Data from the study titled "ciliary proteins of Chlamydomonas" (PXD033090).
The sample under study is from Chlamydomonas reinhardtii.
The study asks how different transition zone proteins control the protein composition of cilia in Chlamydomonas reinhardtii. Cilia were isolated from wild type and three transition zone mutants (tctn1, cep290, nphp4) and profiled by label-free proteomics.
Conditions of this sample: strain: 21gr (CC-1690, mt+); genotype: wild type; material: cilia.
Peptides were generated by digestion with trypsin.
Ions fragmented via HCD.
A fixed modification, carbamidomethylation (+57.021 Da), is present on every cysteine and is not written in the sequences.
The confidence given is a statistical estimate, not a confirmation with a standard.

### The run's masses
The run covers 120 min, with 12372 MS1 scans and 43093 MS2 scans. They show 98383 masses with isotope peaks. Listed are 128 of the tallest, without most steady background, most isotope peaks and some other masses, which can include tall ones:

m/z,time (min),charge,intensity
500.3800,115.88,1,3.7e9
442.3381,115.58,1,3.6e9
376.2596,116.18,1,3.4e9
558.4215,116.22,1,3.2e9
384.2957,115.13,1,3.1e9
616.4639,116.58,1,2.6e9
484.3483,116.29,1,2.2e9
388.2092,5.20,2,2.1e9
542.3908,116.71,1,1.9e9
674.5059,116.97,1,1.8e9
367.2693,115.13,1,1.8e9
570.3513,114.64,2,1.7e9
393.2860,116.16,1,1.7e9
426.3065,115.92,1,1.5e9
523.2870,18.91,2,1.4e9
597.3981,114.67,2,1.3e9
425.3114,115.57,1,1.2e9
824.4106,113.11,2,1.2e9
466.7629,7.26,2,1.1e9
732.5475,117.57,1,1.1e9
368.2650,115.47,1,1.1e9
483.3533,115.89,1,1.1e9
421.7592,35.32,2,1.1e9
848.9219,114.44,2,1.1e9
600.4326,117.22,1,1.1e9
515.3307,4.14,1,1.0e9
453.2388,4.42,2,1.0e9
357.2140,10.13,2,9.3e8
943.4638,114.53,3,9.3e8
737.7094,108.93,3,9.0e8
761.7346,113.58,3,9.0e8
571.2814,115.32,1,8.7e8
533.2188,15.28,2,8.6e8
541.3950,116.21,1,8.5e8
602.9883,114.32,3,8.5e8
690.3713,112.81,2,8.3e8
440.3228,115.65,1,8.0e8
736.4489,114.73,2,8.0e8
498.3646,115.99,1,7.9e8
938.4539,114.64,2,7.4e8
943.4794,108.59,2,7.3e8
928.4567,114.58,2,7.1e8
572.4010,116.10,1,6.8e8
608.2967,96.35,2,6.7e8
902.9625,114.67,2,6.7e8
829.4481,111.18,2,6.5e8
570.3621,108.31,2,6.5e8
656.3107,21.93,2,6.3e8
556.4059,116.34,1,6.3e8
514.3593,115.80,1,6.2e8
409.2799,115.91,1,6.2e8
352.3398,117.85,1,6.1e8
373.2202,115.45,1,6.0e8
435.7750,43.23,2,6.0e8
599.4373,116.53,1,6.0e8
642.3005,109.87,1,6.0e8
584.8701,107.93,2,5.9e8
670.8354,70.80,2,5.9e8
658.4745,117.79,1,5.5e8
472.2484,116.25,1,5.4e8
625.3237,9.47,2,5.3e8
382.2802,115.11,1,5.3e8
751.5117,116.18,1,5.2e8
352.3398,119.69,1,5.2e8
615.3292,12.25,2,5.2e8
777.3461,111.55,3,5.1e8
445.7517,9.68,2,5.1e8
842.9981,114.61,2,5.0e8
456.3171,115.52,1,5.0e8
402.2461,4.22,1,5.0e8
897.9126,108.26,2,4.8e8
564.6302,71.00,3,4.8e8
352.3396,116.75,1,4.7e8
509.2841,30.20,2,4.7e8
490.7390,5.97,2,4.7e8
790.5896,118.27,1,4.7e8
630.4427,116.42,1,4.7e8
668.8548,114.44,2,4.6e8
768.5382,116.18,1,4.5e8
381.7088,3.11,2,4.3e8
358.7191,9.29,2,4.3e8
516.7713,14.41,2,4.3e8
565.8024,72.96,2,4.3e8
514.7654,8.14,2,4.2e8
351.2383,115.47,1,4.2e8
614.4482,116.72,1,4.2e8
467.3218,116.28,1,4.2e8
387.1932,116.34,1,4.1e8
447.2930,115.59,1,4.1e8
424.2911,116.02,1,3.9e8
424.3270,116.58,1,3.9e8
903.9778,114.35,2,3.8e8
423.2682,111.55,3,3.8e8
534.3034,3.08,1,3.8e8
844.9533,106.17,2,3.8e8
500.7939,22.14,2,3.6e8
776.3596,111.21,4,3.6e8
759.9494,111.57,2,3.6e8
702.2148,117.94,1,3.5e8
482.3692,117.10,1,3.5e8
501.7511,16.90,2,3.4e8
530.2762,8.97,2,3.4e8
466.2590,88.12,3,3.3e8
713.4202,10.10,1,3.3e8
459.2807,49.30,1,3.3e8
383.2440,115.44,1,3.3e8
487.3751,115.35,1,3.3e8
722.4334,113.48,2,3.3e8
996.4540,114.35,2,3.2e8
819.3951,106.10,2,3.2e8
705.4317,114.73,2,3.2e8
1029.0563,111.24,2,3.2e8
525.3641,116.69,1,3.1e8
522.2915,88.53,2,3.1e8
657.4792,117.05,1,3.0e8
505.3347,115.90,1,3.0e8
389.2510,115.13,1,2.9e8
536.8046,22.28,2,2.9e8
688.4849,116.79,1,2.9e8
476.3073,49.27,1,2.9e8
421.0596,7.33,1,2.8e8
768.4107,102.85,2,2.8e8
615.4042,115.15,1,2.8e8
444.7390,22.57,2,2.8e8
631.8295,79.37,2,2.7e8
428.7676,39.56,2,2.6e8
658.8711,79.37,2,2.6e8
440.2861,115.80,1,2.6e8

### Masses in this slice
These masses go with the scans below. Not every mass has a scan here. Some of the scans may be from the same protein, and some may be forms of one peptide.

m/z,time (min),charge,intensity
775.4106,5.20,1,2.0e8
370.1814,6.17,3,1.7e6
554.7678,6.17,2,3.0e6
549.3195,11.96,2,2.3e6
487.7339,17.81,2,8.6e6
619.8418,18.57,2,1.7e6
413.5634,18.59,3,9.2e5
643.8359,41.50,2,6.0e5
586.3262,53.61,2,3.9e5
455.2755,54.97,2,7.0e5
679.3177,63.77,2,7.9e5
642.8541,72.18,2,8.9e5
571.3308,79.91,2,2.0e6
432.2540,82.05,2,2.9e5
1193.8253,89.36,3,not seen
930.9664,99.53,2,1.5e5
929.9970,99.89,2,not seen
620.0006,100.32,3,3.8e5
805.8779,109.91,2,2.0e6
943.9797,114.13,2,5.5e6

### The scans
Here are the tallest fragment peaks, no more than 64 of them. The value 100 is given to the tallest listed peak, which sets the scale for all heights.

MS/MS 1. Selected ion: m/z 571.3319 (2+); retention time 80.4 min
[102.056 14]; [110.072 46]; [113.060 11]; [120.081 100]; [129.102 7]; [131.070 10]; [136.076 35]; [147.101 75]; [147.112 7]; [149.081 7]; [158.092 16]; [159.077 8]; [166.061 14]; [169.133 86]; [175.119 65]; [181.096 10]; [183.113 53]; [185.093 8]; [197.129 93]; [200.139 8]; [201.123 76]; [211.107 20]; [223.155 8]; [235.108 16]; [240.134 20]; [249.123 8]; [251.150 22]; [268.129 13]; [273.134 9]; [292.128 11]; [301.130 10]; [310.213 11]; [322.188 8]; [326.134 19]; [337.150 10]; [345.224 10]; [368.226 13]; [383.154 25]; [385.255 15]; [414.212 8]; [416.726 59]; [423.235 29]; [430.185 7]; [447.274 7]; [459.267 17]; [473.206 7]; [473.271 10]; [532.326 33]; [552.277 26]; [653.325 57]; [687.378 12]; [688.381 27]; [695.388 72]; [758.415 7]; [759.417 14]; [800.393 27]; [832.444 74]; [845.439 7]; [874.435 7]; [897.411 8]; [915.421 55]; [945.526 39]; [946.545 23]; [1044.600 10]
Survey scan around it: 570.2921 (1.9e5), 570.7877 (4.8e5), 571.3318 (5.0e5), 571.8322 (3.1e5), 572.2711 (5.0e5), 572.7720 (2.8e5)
Ranking: none found
A peptide near this m/z would explain some peaks: EVDFTETFR/2 at m/z 572.27, with 175.12: y1; 322.19: y2; 423.24: y3; 552.28: y4; 653.33: y5; 800.39: y6; 915.42: y7

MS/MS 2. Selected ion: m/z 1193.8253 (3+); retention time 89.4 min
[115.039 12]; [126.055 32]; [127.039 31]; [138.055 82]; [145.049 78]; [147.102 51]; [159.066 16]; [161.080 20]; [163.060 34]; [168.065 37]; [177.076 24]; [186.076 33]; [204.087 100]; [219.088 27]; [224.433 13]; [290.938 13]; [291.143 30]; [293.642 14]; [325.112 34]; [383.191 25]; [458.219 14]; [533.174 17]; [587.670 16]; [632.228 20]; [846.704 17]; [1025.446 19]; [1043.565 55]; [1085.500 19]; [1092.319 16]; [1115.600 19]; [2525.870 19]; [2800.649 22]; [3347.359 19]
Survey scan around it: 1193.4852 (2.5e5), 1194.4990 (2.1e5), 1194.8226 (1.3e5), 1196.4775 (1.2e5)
Ranking: not identified

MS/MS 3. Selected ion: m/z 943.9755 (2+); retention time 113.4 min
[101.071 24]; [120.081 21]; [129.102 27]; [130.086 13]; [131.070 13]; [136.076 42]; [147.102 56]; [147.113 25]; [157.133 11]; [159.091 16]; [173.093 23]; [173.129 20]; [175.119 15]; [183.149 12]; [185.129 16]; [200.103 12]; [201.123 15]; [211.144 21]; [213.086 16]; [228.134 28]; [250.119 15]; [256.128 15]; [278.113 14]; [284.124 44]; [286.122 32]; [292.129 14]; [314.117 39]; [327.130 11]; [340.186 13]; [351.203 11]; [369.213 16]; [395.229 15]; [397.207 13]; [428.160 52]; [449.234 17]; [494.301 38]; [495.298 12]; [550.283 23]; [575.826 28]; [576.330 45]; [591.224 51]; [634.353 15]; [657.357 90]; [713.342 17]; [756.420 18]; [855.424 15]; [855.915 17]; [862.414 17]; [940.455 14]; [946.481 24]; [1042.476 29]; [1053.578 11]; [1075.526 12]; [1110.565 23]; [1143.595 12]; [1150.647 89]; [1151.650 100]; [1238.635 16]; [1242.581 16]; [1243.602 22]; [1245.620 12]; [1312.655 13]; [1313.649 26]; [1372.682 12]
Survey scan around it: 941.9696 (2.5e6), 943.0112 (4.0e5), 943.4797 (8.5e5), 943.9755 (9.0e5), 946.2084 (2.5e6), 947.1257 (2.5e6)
Ranking:
* LSQGEYVAVEALESTYK (prob. 70%)
* CGINYQPPTVVPGGDLAK selected as M+1 (prob. 15%)
Another sequence also explains some of the peaks.
Protein: Long-chain-fatty-acid--CoA ligase (CHLRE_13g566650v5, A0A2K3CZB8), if the peptide is right
Fragments explained for the leading candidate:
[101.071 24] Imm-Q; [120.081 21] unknown; [129.102 27] y1-H2O; [130.086 13] y1-NH3; [131.070 13] unknown; [136.076 42] Imm-Y; [147.102 56] unknown; [147.113 25] y1; [157.133 11] unknown; [159.091 16] unknown; [173.093 23] unknown; [173.129 20] a2; [175.119 15] unknown; [183.149 12] unknown; [185.129 16] unknown; [200.103 12] unknown; [201.123 15] b2; [211.144 21] unknown; [213.086 16] unknown; [228.134 28] unknown; [250.119 15] unknown; [256.128 15] unknown; [278.113 14] unknown; [284.124 44] unknown; [286.122 32] unknown; [292.129 14] unknown; [314.117 39] unknown; [327.130 11] unknown; [340.186 13] unknown; [351.203 11] unknown; [369.213 16] unknown; [395.229 15] unknown; [397.207 13] unknown; [428.160 52] unknown; [449.234 17] unknown; [494.301 38] unknown; [495.298 12] unknown; [550.283 23] unknown; [575.826 28] unknown; [576.330 45] unknown; [591.224 51] unknown; [634.353 15] unknown; [657.357 90] unknown; [713.342 17] unknown; [756.420 18] unknown; [855.424 15] unknown; [855.915 17] unknown; [862.414 17] unknown; [940.455 14] y8; [946.481 24] unknown; [1042.476 29] unknown; [1053.578 11] unknown; [1075.526 12] unknown; [1110.565 23] y10; [1143.595 12] unknown; [1150.647 89] unknown; [1151.650 100] unknown; [1238.635 16] unknown; [1242.581 16] unknown; [1243.602 22] b12-NH3; [1245.620 12] unknown; [1312.655 13] unknown; [1313.649 26] unknown; [1372.682 12] y12

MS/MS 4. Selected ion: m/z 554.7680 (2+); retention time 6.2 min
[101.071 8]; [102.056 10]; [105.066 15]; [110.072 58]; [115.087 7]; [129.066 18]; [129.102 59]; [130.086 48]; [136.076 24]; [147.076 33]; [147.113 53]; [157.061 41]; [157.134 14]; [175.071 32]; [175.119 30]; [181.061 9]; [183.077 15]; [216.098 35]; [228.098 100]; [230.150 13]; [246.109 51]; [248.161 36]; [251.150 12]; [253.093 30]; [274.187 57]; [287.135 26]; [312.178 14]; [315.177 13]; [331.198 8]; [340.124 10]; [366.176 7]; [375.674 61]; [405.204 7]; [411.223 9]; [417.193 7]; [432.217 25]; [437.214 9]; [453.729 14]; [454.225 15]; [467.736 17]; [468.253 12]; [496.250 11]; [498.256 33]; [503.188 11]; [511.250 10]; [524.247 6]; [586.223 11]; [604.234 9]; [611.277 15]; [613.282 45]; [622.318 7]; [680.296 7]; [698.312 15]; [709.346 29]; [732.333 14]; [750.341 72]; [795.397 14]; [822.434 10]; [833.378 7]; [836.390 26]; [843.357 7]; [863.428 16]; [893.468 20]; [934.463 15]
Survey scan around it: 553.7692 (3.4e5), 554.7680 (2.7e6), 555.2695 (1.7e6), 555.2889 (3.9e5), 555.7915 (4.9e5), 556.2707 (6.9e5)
Ranking:
* SSALHDSYTK (prob. 99%)
Protein: ABC transporter domain-containing protein (CHLRE_01g007000v5, A0A2K3E549)
Peaks accounted for:
[101.071 8] unknown; [102.056 10] unknown; [105.066 15] unknown; [110.072 58] Imm-H; [115.087 7] unknown; [129.066 18] unknown; [129.102 59] y1-H2O; [130.086 48] y1-NH3; [136.076 24] Imm-Y; [147.076 33] a2; [147.113 53] y1; [157.061 41] b2-H2O; [157.134 14] unknown; [175.071 32] b2; [175.119 30] unknown; [181.061 9] unknown; [183.077 15] unknown; [216.098 35] unknown; [228.098 100] b3-H2O; [230.150 13] y2-H2O; [246.109 51] b3; [248.161 36] y2; [251.150 12] int LH; [253.093 30] int HD; [274.187 57] unknown; [287.135 26] unknown; [312.178 14] unknown; [315.177 13] unknown; [331.198 8] unknown; [340.124 10] int HDS; [366.176 7] int LHD; [375.674 61] y6++; [405.204 7] unknown; [411.223 9] y3; [417.193 7] unknown; [432.217 25] y7++; [437.214 9] int ALHD; [453.729 14] unknown; [454.225 15] unknown; [467.736 17] y8++; [468.253 12] a5; [496.250 11] b5; [498.256 33] y4; [503.188 11] int HDSY; [511.250 10] y9++; [524.247 6] unknown; [586.223 11] unknown; [604.234 9] unknown; [611.277 15] b6; [613.282 45] y5; [622.318 7] unknown; [680.296 7] b7-H2O; [698.312 15] b7; [709.346 29] unknown; [732.333 14] y6-H2O; [750.341 72] y6; [795.397 14] unknown; [822.434 10] unknown; [833.378 7] unknown; [836.390 26] unknown; [843.357 7] b8-H2O; [863.428 16] y7; [893.468 20] unknown; [934.463 15] y8
Apparently also in the isolation window: SQAISTSTGTR/2 at m/z 554.78, with 175.12: y1; 216.10: b2; 287.14: b3; 622.32: y6; 709.35: y7; 822.43: y8; 893.47: y9

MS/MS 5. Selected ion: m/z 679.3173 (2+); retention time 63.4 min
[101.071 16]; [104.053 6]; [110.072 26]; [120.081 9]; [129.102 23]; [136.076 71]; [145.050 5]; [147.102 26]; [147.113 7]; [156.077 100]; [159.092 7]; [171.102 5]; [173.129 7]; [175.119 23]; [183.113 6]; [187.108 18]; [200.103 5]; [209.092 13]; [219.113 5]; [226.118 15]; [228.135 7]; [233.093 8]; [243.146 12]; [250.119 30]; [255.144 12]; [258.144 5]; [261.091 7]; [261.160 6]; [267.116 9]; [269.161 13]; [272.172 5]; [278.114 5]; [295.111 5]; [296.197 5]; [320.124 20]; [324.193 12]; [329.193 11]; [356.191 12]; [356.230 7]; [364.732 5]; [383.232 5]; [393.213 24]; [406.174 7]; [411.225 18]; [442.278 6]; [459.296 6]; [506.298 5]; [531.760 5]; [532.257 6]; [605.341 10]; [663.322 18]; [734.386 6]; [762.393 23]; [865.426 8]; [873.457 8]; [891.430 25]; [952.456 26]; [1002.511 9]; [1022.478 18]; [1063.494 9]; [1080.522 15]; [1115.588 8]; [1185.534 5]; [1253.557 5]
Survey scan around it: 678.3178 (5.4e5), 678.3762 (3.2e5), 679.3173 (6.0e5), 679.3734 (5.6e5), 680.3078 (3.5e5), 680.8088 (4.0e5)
Ranking:
* NYQSMEYLGPR (prob. 99%)
Protein: ABC transporter domain-containing protein (CHLRE_01g007000v5, A0A2K3E549)
Peaks accounted for:
[101.071 16] Imm-Q; [104.053 6] Imm-M; [110.072 26] unknown; [120.081 9] unknown; [129.102 23] unknown; [136.076 71] Imm-Y; [145.050 5] unknown; [147.102 26] unknown; [147.113 7] unknown; [156.077 100] unknown; [159.092 7] unknown; [171.102 5] unknown; [173.129 7] unknown; [175.119 23] y1; [183.113 6] unknown; [187.108 18] unknown; [200.103 5] unknown; [209.092 13] unknown; [219.113 5] unknown; [226.118 15] unknown; [228.135 7] unknown; [233.093 8] unknown; [243.146 12] unknown; [250.119 30] a2; [255.144 12] y2-NH3; [258.144 5] unknown; [261.091 7] b2-NH3; [261.160 6] unknown; [267.116 9] unknown; [269.161 13] unknown; [272.172 5] y2; [278.114 5] b2; [295.111 5] unknown; [296.197 5] unknown; [320.124 20] unknown; [324.193 12] unknown; [329.193 11] y3; [356.191 12] unknown; [356.230 7] unknown; [364.732 5] unknown; [383.232 5] unknown; [393.213 24] unknown; [406.174 7] b3; [411.225 18] unknown; [442.278 6] y4; [459.296 6] unknown; [506.298 5] unknown; [531.760 5] y9-H2O++; [532.257 6] y9-H2O++ isotope; [605.341 10] y5; [663.322 18] unknown; [734.386 6] y6; [762.393 23] unknown; [865.426 8] y7; [873.457 8] unknown; [891.430 25] unknown; [952.456 26] y8; [1002.511 9] unknown; [1022.478 18] unknown; [1063.494 9] y9-NH3; [1080.522 15] y9; [1115.588 8] unknown; [1185.534 5] unknown; [1253.557 5] unknown

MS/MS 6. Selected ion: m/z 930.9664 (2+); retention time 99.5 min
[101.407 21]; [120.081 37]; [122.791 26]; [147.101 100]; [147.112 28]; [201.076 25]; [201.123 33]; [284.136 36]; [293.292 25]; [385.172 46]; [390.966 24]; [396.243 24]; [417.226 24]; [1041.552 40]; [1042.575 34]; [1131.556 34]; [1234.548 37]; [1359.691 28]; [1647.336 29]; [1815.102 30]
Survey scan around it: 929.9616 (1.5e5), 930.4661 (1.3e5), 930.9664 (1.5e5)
Ranking: unidentified

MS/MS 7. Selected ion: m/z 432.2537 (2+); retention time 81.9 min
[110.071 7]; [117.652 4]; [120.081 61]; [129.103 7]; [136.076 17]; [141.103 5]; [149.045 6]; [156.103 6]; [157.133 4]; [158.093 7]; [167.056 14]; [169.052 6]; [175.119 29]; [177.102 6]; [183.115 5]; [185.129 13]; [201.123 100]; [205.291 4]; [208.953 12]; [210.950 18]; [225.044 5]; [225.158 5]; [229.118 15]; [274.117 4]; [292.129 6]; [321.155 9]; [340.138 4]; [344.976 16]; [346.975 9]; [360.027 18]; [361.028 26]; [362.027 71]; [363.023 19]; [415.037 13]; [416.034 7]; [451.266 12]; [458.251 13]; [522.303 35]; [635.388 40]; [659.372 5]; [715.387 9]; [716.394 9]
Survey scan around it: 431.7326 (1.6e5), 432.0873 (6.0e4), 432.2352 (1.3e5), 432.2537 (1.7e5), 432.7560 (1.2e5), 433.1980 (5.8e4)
Ranking:
* DIIALYR (prob. 90%)
Protein: Uncharacterized protein (CHLRE_06g275950v5, A0A2K3DNN1)
Peaks accounted for:
[110.071 7] unknown; [117.652 4] unknown; [120.081 61] unknown; [129.103 7] unknown; [136.076 17] Imm-Y; [141.103 5] unknown; [149.045 6] unknown; [156.103 6] unknown; [157.133 4] unknown; [158.093 7] y1-NH3; [167.056 14] unknown; [169.052 6] unknown; [175.119 29] y1; [177.102 6] unknown; [183.115 5] unknown; [185.129 13] unknown; [201.123 100] a2; [205.291 4] unknown; [208.953 12] unknown; [210.950 18] unknown; [225.044 5] unknown; [225.158 5] unknown; [229.118 15] b2; [274.117 4] unknown; [292.129 6] unknown; [321.155 9] y2-NH3; [340.138 4] unknown; [344.976 16] unknown; [346.975 9] unknown; [360.027 18] unknown; [361.028 26] unknown; [362.027 71] unknown; [363.023 19] unknown; [415.037 13] unknown; [416.034 7] unknown; [451.266 12] y3; [458.251 13] unknown; [522.303 35] y4; [635.388 40] y5; [659.372 5] unknown; [715.387 9] unknown; [716.394 9] unknown

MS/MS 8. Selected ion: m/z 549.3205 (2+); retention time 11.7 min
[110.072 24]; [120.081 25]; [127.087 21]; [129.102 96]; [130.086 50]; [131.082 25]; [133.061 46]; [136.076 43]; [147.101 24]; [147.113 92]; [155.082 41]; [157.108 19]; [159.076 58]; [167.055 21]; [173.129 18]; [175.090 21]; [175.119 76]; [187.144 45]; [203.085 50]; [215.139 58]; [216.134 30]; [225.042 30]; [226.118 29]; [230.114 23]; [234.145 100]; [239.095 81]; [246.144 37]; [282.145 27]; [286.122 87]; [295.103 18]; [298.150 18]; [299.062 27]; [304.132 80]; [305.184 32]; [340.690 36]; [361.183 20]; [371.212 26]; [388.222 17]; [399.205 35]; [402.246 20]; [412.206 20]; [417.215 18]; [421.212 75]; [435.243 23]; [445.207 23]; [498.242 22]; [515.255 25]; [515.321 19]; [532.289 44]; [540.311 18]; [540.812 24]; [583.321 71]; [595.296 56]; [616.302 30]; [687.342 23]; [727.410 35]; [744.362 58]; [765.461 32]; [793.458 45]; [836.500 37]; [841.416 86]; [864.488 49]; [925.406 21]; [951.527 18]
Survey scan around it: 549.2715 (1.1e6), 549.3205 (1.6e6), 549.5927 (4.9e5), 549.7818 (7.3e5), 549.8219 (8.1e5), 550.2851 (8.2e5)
Ranking:
* RPLSEPLASK (prob. 99%)
Protein: ABC transporter domain-containing protein (CHLRE_01g007000v5, A0A2K3E549)
Peaks accounted for:
[110.072 24] unknown; [120.081 25] unknown; [127.087 21] unknown; [129.102 96] y1-H2O; [130.086 50] y1-NH3; [131.082 25] unknown; [133.061 46] unknown; [136.076 43] unknown; [147.101 24] unknown; [147.113 92] y1; [155.082 41] unknown; [157.108 19] unknown; [159.076 58] unknown; [167.055 21] unknown; [173.129 18] unknown; [175.090 21] unknown; [175.119 76] unknown; [187.144 45] unknown; [203.085 50] unknown; [215.139 58] unknown; [216.134 30] y2-H2O; [225.042 30] unknown; [226.118 29] unknown; [230.114 23] unknown; [234.145 100] y2; [239.095 81] unknown; [246.144 37] unknown; [282.145 27] unknown; [286.122 87] unknown; [295.103 18] unknown; [298.150 18] unknown; [299.062 27] unknown; [304.132 80] unknown; [305.184 32] y3; [340.690 36] b6++; [361.183 20] unknown; [371.212 26] unknown; [388.222 17] unknown; [399.205 35] unknown; [402.246 20] unknown; [412.206 20] unknown; [417.215 18] unknown; [421.212 75] unknown; [435.243 23] unknown; [445.207 23] unknown; [498.242 22] unknown; [515.255 25] unknown; [515.321 19] y5; [532.289 44] unknown; [540.311 18] p-H2O++; [540.812 24] p-NH3++; [583.321 71] b5; [595.296 56] unknown; [616.302 30] unknown; [687.342 23] unknown; [727.410 35] unknown; [744.362 58] unknown; [765.461 32] a7; [793.458 45] b7; [836.500 37] a8; [841.416 86] unknown; [864.488 49] b8; [925.406 21] unknown; [951.527 18] b9

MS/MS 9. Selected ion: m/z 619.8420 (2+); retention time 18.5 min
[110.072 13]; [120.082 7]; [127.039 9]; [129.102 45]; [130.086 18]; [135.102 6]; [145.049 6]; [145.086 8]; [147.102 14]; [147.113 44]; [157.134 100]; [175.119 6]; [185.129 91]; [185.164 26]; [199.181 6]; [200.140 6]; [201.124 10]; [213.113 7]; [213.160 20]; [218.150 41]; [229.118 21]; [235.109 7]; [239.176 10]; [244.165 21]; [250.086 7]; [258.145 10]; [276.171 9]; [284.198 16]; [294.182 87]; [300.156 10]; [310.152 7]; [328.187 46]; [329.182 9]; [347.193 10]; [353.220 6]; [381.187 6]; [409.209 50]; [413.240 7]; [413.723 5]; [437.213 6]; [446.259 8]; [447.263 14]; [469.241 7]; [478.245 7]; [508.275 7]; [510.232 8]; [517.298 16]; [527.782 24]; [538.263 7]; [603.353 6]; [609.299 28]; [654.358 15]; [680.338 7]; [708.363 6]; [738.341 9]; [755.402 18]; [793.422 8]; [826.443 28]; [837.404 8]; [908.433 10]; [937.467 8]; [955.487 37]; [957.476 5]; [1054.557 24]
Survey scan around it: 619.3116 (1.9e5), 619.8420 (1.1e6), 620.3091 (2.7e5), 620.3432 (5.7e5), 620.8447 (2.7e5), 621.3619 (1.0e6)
Ranking:
* ALVEATHAVEAK (prob. 99%)
Protein: Uncharacterized protein (CHLRE_06g275950v5, A0A2K3DNN1)
Peaks accounted for:
[110.072 13] Imm-H; [120.082 7] unknown; [127.039 9] unknown; [129.102 45] y1-H2O; [130.086 18] y1-NH3; [135.102 6] unknown; [145.049 6] unknown; [145.086 8] unknown; [147.102 14] unknown; [147.113 44] y1; [157.134 100] a2; [175.119 6] unknown; [185.129 91] b2; [185.164 26] int LV-CO; [199.181 6] unknown; [200.140 6] y2-H2O; [201.124 10] y2-NH3; [213.113 7] unknown; [213.160 20] int LV; [218.150 41] y2; [229.118 21] int VE; [235.109 7] unknown; [239.176 10] unknown; [244.165 21] unknown; [250.086 7] unknown; [258.145 10] unknown; [276.171 9] unknown; [284.198 16] b3; [294.182 87] unknown; [300.156 10] int VEA; [310.152 7] int ATH; [328.187 46] unknown; [329.182 9] y3-H2O; [347.193 10] y3; [353.220 6] unknown; [381.187 6] int ATHA; [409.209 50] unknown; [413.240 7] b4; [413.723 5] y8++; [437.213 6] int HAVE; [446.259 8] y4; [447.263 14] unknown; [469.241 7] y9-H2O++; [478.245 7] y9++; [508.275 7] unknown; [510.232 8] unknown; [517.298 16] y5; [527.782 24] y10++; [538.263 7] unknown; [603.353 6] unknown; [609.299 28] unknown; [654.358 15] y6; [680.338 7] unknown; [708.363 6] unknown; [738.341 9] unknown; [755.402 18] y7; [793.422 8] b8; [826.443 28] y8; [837.404 8] unknown; [908.433 10] unknown; [937.467 8] y9-H2O; [955.487 37] y9; [957.476 5] unknown; [1054.557 24] y10

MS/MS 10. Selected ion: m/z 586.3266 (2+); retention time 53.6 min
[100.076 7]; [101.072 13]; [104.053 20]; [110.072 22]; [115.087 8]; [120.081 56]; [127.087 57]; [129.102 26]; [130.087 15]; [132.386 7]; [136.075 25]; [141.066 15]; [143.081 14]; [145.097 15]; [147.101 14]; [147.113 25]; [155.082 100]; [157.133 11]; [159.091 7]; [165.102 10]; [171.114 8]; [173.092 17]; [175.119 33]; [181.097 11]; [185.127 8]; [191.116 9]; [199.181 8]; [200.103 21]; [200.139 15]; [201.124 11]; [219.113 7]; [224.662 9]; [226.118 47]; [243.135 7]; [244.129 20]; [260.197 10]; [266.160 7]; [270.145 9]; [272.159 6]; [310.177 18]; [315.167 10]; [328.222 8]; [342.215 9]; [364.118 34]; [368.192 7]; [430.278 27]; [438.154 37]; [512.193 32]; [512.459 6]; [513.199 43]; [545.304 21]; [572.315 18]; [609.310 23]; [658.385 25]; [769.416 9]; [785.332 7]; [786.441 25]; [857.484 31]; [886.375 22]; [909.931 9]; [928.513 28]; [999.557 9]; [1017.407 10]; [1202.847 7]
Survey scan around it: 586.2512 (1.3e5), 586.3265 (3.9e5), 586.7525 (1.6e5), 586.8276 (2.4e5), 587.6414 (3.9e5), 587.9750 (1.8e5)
Ranking:
* ATAAAQLDAAIR (prob. 99%)
Protein: Uncharacterized protein (CHLRE_06g275950v5, A0A2K3DNN1)
Peaks accounted for:
[100.076 7] unknown; [101.072 13] Imm-Q; [104.053 20] unknown; [110.072 22] unknown; [115.087 8] unknown; [120.081 56] unknown; [127.087 57] unknown; [129.102 26] unknown; [130.087 15] unknown; [132.386 7] unknown; [136.075 25] unknown; [141.066 15] unknown; [143.081 14] unknown; [145.097 15] a2; [147.101 14] unknown; [147.113 25] unknown; [155.082 100] b2-H2O; [157.133 11] unknown; [159.091 7] unknown; [165.102 10] unknown; [171.114 8] unknown; [173.092 17] b2; [175.119 33] y1; [181.097 11] unknown; [185.127 8] unknown; [191.116 9] unknown; [199.181 8] unknown; [200.103 21] unknown; [200.139 15] unknown; [201.124 11] unknown; [219.113 7] unknown; [224.662 9] unknown; [226.118 47] b3-H2O; [243.135 7] unknown; [244.129 20] b3; [260.197 10] unknown; [266.160 7] unknown; [270.145 9] unknown; [272.159 6] unknown; [310.177 18] unknown; [315.167 10] b4; [328.222 8] unknown; [342.215 9] y3-NH3; [364.118 34] unknown; [368.192 7] b5-H2O; [430.278 27] y4; [438.154 37] unknown; [512.193 32] unknown; [512.459 6] unknown; [513.199 43] unknown; [545.304 21] y5; [572.315 18] unknown; [609.310 23] unknown; [658.385 25] y6; [769.416 9] y7-NH3; [785.332 7] unknown; [786.441 25] y7; [857.484 31] y8; [886.375 22] unknown; [909.931 9] unknown; [928.513 28] y9; [999.557 9] y10; [1017.407 10] unknown; [1202.847 7] unknown

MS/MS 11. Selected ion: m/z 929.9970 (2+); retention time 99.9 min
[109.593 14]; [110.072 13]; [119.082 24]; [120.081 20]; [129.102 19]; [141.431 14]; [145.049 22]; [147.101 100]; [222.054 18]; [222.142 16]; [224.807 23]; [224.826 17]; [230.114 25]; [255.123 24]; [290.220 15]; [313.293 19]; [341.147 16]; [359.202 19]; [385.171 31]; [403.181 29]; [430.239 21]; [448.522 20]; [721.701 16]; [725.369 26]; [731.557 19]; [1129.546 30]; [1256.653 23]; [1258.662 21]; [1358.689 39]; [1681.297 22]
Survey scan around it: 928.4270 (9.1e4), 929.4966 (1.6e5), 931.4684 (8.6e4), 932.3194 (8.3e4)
Ranking:
* TQGTITGTLLFGHTAPSR selected as M+1 (prob. 90%)
Protein: ABC transporter domain-containing protein (CHLRE_01g007000v5, A0A2K3E549)
Peaks accounted for:
[109.593 14] unknown; [110.072 13] Imm-H; [119.082 24] unknown; [120.081 20] Imm-F; [129.102 19] unknown; [141.431 14] unknown; [145.049 22] unknown; [147.101 100] unknown; [222.054 18] unknown; [222.142 16] unknown; [224.807 23] unknown; [224.826 17] unknown; [230.114 25] b2; [255.123 24] unknown; [290.220 15] unknown; [313.293 19] unknown; [341.147 16] unknown; [359.202 19] y3; [385.171 31] unknown; [403.181 29] unknown; [430.239 21] y4; [448.522 20] unknown; [721.701 16] unknown; [725.369 26] y7; [731.557 19] unknown; [1129.546 30] unknown; [1256.653 23] y12; [1258.662 21] unknown; [1358.689 39] unknown; [1681.297 22] unknown

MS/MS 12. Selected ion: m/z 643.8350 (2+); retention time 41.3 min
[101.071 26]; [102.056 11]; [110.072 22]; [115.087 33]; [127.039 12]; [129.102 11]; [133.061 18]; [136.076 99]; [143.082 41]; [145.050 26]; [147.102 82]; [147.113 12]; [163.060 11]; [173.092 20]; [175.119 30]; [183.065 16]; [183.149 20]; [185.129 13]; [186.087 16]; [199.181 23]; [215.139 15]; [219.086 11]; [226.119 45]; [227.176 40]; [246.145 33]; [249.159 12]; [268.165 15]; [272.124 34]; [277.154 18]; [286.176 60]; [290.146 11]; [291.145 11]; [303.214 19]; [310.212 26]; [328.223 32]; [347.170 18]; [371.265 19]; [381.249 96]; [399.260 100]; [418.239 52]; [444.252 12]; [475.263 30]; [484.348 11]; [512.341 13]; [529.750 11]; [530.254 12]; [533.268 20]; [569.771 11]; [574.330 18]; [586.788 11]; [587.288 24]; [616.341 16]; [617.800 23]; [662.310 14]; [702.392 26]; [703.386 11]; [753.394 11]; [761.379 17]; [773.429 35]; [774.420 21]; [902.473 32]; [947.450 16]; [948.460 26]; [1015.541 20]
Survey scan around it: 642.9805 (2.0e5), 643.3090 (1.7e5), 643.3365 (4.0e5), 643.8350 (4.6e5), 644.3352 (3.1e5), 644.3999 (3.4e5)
Ranking:
* AAELEAQVAAASR (prob. 90%)
Protein: Uncharacterized protein (CHLRE_06g275950v5, A0A2K3DNN1)
Peaks accounted for:
[101.071 26] Imm-Q; [102.056 11] Imm-E; [110.072 22] unknown; [115.087 33] a2; [127.039 12] unknown; [129.102 11] unknown; [133.061 18] unknown; [136.076 99] unknown; [143.082 41] b2; [145.050 26] unknown; [147.102 82] unknown; [147.113 12] unknown; [163.060 11] unknown; [173.092 20] unknown; [175.119 30] y1; [183.065 16] unknown; [183.149 20] unknown; [185.129 13] unknown; [186.087 16] unknown; [199.181 23] unknown; [215.139 15] unknown; [219.086 11] unknown; [226.119 45] unknown; [227.176 40] unknown; [246.145 33] unknown; [249.159 12] unknown; [268.165 15] unknown; [272.124 34] b3; [277.154 18] unknown; [286.176 60] unknown; [290.146 11] unknown; [291.145 11] unknown; [303.214 19] unknown; [310.212 26] unknown; [328.223 32] unknown; [347.170 18] unknown; [371.265 19] unknown; [381.249 96] unknown; [399.260 100] unknown; [418.239 52] unknown; [444.252 12] unknown; [475.263 30] y5; [484.348 11] unknown; [512.341 13] unknown; [529.750 11] unknown; [530.254 12] unknown; [533.268 20] unknown; [569.771 11] unknown; [574.330 18] y6; [586.788 11] unknown; [587.288 24] unknown; [616.341 16] unknown; [617.800 23] unknown; [662.310 14] unknown; [702.392 26] y7; [703.386 11] unknown; [753.394 11] unknown; [761.379 17] unknown; [773.429 35] y8; [774.420 21] unknown; [902.473 32] y9; [947.450 16] unknown; [948.460 26] unknown; [1015.541 20] y10

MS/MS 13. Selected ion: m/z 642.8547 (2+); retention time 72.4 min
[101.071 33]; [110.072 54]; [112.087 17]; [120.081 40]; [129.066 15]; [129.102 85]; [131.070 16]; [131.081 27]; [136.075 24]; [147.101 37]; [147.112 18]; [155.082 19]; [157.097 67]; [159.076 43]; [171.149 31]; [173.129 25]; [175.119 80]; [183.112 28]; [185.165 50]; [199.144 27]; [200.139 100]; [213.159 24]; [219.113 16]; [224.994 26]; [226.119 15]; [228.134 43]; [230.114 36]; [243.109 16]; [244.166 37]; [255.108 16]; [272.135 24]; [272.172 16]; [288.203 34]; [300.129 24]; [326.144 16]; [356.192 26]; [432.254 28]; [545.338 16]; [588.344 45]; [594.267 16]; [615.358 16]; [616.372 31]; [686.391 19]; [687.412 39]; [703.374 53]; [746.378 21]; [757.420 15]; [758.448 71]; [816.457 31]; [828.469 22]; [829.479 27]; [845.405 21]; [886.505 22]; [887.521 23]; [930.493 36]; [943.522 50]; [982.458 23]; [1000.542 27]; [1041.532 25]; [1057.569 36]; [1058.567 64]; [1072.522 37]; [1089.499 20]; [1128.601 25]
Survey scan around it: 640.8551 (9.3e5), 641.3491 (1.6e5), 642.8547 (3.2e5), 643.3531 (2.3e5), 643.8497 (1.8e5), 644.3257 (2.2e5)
Ranking:
* GVAGGGGAAAALSGLR (prob. 99%)
Protein: Uncharacterized protein (CHLRE_06g275950v5, A0A2K3DNN1)
Peaks accounted for:
[101.071 33] unknown; [110.072 54] unknown; [112.087 17] Imm-R-NH3; [120.081 40] unknown; [129.066 15] unknown; [129.102 85] a2; [131.070 16] unknown; [131.081 27] unknown; [136.075 24] unknown; [147.101 37] unknown; [147.112 18] unknown; [155.082 19] unknown; [157.097 67] b2; [159.076 43] unknown; [171.149 31] unknown; [173.129 25] unknown; [175.119 80] y1; [183.112 28] unknown; [185.165 50] unknown; [199.144 27] unknown; [200.139 100] a3; [213.159 24] unknown; [219.113 16] unknown; [224.994 26] unknown; [226.119 15] unknown; [228.134 43] b3; [230.114 36] unknown; [243.109 16] int AGGG; [244.166 37] unknown; [255.108 16] unknown; [272.135 24] unknown; [272.172 16] unknown; [288.203 34] y2; [300.129 24] unknown; [326.144 16] unknown; [356.192 26] unknown; [432.254 28] y4; [545.338 16] y5; [588.344 45] unknown; [594.267 16] unknown; [615.358 16] unknown; [616.372 31] y6; [686.391 19] unknown; [687.412 39] y7; [703.374 53] unknown; [746.378 21] unknown; [757.420 15] unknown; [758.448 71] y8; [816.457 31] unknown; [828.469 22] unknown; [829.479 27] y9; [845.405 21] unknown; [886.505 22] y10; [887.521 23] unknown; [930.493 36] unknown; [943.522 50] y11; [982.458 23] unknown; [1000.542 27] y12; [1041.532 25] unknown; [1057.569 36] y13; [1058.567 64] unknown; [1072.522 37] unknown; [1089.499 20] unknown; [1128.601 25] y14

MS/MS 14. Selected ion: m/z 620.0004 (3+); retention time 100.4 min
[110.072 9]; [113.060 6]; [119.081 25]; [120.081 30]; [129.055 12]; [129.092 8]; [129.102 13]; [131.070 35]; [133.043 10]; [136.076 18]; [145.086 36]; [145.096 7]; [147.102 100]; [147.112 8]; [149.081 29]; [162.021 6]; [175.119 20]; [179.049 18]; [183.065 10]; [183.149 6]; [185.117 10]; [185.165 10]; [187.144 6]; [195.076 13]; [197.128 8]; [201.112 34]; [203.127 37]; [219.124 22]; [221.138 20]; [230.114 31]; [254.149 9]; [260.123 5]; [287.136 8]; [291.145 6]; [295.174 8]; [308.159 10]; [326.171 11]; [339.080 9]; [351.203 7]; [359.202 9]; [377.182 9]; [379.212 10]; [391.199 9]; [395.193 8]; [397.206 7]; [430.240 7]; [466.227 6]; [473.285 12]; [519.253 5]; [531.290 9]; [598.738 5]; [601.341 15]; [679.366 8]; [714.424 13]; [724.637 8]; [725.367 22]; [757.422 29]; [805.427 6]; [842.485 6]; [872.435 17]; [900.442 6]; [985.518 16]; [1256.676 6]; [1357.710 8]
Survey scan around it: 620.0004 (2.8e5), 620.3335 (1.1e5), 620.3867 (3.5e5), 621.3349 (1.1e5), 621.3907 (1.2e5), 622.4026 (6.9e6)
Ranking:
* TQGTITGTLLFGHTAPSR (prob. 99%)
Protein: ABC transporter domain-containing protein (CHLRE_01g007000v5, A0A2K3E549)
Peaks accounted for:
[110.072 9] Imm-H; [113.060 6] unknown; [119.081 25] unknown; [120.081 30] Imm-F; [129.055 12] unknown; [129.092 8] unknown; [129.102 13] unknown; [131.070 35] unknown; [133.043 10] unknown; [136.076 18] unknown; [145.086 36] unknown; [145.096 7] unknown; [147.102 100] unknown; [147.112 8] unknown; [149.081 29] unknown; [162.021 6] unknown; [175.119 20] y1; [179.049 18] unknown; [183.065 10] unknown; [183.149 6] unknown; [185.117 10] unknown; [185.165 10] unknown; [187.144 6] unknown; [195.076 13] unknown; [197.128 8] unknown; [201.112 34] unknown; [203.127 37] unknown; [219.124 22] unknown; [221.138 20] unknown; [230.114 31] b2; [254.149 9] unknown; [260.123 5] int TGT; [287.136 8] b3; [291.145 6] unknown; [295.174 8] unknown; [308.159 10] unknown; [326.171 11] unknown; [339.080 9] unknown; [351.203 7] unknown; [359.202 9] y3; [377.182 9] unknown; [379.212 10] unknown; [391.199 9] unknown; [395.193 8] unknown; [397.206 7] unknown; [430.240 7] y4; [466.227 6] unknown; [473.285 12] unknown; [519.253 5] unknown; [531.290 9] y5; [598.738 5] unknown; [601.341 15] unknown; [679.366 8] y13++; [714.424 13] unknown; [724.637 8] unknown; [725.367 22] y7; [757.422 29] unknown; [805.427 6] unknown; [842.485 6] unknown; [872.435 17] y8; [900.442 6] unknown; [985.518 16] y9; [1256.676 6] y12; [1357.710 8] y13

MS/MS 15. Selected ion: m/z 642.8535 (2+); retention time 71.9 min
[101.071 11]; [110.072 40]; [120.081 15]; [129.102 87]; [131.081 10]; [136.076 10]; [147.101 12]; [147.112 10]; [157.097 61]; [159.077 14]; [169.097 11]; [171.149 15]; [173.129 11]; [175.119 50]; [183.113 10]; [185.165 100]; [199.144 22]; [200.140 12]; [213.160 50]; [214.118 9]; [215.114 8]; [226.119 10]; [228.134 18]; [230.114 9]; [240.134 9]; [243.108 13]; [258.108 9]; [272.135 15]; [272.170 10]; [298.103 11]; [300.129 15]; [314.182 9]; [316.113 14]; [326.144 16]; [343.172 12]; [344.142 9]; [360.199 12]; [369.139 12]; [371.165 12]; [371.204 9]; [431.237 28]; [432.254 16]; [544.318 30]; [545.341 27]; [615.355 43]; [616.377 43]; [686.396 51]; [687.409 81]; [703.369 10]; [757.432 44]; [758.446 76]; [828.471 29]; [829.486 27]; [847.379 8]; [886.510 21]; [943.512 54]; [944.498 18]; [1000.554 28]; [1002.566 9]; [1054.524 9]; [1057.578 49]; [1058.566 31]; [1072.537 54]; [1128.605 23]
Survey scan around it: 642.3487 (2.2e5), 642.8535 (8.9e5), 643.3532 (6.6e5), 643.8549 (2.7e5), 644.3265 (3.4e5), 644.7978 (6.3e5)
The same precursor as scan 13. Shared peaks include that scan's y6, y7, y8, y9, y10, y12, y13 and y14.
Ranking:
* GVAGGGGAAAALSGLR (prob. 85%)
* LVEDAAAALAANR (prob. 15%)
Another sequence also explains some of the peaks.
Protein: Uncharacterized protein (CHLRE_06g275950v5, A0A2K3DNN1)
Fragments explained for the leading candidate:
[101.071 11] unknown; [110.072 40] unknown; [120.081 15] unknown; [129.102 87] a2; [131.081 10] unknown; [136.076 10] unknown; [147.101 12] unknown; [147.112 10] unknown; [157.097 61] b2; [159.077 14] unknown; [169.097 11] unknown; [171.149 15] unknown; [173.129 11] unknown; [175.119 50] y1; [183.113 10] unknown; [185.165 100] unknown; [199.144 22] unknown; [200.140 12] a3; [213.160 50] unknown; [214.118 9] int AAA; [215.114 8] unknown; [226.119 10] unknown; [228.134 18] b3; [230.114 9] unknown; [240.134 9] unknown; [243.108 13] int AGGG; [258.108 9] unknown; [272.135 15] unknown; [272.170 10] unknown; [298.103 11] unknown; [300.129 15] unknown; [314.182 9] unknown; [316.113 14] unknown; [326.144 16] unknown; [343.172 12] unknown; [344.142 9] unknown; [360.199 12] unknown; [369.139 12] unknown; [371.165 12] unknown; [371.204 9] unknown; [431.237 28] unknown; [432.254 16] y4; [544.318 30] unknown; [545.341 27] y5; [615.355 43] unknown; [616.377 43] y6; [686.396 51] unknown; [687.409 81] y7; [703.369 10] unknown; [757.432 44] unknown; [758.446 76] y8; [828.471 29] unknown; [829.486 27] y9; [847.379 8] unknown; [886.510 21] y10; [943.512 54] unknown; [944.498 18] unknown; [1000.554 28] y12; [1002.566 9] unknown; [1054.524 9] unknown; [1057.578 49] y13; [1058.566 31] unknown; [1072.537 54] unknown; [1128.605 23] y14

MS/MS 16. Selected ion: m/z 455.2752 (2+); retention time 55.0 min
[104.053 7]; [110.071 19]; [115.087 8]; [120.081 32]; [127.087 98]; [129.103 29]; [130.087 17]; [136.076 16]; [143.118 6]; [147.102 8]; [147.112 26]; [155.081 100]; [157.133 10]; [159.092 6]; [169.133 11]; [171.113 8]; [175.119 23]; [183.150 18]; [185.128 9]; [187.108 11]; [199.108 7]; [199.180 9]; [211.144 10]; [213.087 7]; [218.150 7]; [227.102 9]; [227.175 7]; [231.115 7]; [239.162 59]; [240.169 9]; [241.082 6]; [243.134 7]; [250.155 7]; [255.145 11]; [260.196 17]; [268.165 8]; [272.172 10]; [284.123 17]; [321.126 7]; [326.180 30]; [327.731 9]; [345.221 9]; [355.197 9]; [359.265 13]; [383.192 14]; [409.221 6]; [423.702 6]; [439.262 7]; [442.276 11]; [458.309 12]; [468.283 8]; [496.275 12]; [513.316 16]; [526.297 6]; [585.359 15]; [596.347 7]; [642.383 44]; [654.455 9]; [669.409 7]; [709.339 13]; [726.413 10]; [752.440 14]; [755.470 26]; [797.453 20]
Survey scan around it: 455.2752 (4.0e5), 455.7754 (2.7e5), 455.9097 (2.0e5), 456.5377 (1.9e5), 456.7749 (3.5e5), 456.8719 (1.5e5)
Ranking:
* GPLGPEVLK (prob. 99%)
Protein: Uncharacterized protein (CHLRE_06g275950v5, A0A2K3DNN1)
Peaks accounted for:
[104.053 7] unknown; [110.071 19] unknown; [115.087 8] unknown; [120.081 32] unknown; [127.087 98] a2; [129.103 29] y1-H2O; [130.087 17] y1-NH3; [136.076 16] unknown; [143.118 6] unknown; [147.102 8] unknown; [147.112 26] y1; [155.081 100] b2; [157.133 10] unknown; [159.092 6] unknown; [169.133 11] unknown; [171.113 8] unknown; [175.119 23] unknown; [183.150 18] unknown; [185.128 9] unknown; [187.108 11] unknown; [199.108 7] unknown; [199.180 9] unknown; [211.144 10] unknown; [213.087 7] unknown; [218.150 7] unknown; [227.102 9] unknown; [227.175 7] unknown; [231.115 7] unknown; [239.162 59] unknown; [240.169 9] a3; [241.082 6] unknown; [243.134 7] unknown; [250.155 7] b3-H2O; [255.145 11] unknown; [260.196 17] y2; [268.165 8] b3; [272.172 10] unknown; [284.123 17] int GPE; [321.126 7] unknown; [326.180 30] unknown; [327.731 9] unknown; [345.221 9] unknown; [355.197 9] unknown; [359.265 13] y3; [383.192 14] int GPEV; [409.221 6] unknown; [423.702 6] unknown; [439.262 7] unknown; [442.276 11] unknown; [458.309 12] unknown; [468.283 8] unknown; [496.275 12] unknown; [513.316 16] unknown; [526.297 6] unknown; [585.359 15] y5; [596.347 7] unknown; [642.383 44] y6; [654.455 9] unknown; [669.409 7] unknown; [709.339 13] unknown; [726.413 10] unknown; [752.440 14] unknown; [755.470 26] y7; [797.453 20] unknown

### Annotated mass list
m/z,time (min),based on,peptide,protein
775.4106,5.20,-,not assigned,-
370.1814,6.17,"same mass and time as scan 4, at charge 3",SSALHDSYTK,ABC transporter domain-containing protein (A0A2K3E549)
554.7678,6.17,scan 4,SSALHDSYTK,ABC transporter domain-containing protein (A0A2K3E549)
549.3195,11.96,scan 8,RPLSEPLASK,ABC transporter domain-containing protein (A0A2K3E549)
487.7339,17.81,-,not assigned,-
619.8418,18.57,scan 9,ALVEATHAVEAK,Uncharacterized protein (A0A2K3DNN1)
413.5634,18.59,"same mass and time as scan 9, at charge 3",ALVEATHAVEAK,Uncharacterized protein (A0A2K3DNN1)
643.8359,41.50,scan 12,AAELEAQVAAASR,Uncharacterized protein (A0A2K3DNN1)
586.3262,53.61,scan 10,ATAAAQLDAAIR,Uncharacterized protein (A0A2K3DNN1)
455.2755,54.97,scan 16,GPLGPEVLK,Uncharacterized protein (A0A2K3DNN1)
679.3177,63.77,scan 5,NYQSMEYLGPR,ABC transporter domain-containing protein (A0A2K3E549)
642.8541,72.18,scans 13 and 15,GVAGGGGAAAALSGLR,Uncharacterized protein (A0A2K3DNN1)
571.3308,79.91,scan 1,not assigned,-
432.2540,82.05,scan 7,DIIALYR,Uncharacterized protein (A0A2K3DNN1)
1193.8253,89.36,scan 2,not assigned,-
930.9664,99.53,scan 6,not assigned,-
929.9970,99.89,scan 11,TQGTITGTLLFGHTAPSR selected as M+1,ABC transporter domain-containing protein (A0A2K3E549)
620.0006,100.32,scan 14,TQGTITGTLLFGHTAPSR,ABC transporter domain-containing protein (A0A2K3E549)
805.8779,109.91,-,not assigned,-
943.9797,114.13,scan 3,LSQGEYVAVEALESTYK (uncertain),"Long-chain-fatty-acid--CoA ligase (A0A2K3CZB8), if the peptide is right"

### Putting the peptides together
- Scans 4, 5, 8, 11 and 14: 4 peptides of ABC transporter domain-containing protein (CHLRE_01g007000v5, A0A2K3E549). These scans cover residues 93-110, 144-153, 307-316 and 407-417 of its 657 residues.
- Scans 7, 9, 10, 12, 13, 15 and 16: 6 peptides of Uncharacterized protein (CHLRE_06g275950v5, A0A2K3DNN1). These scans cover residues 564-572, 581-587, 614-629, 1660-1671, 2002-2014 and 2120-2131 of its 2136 residues.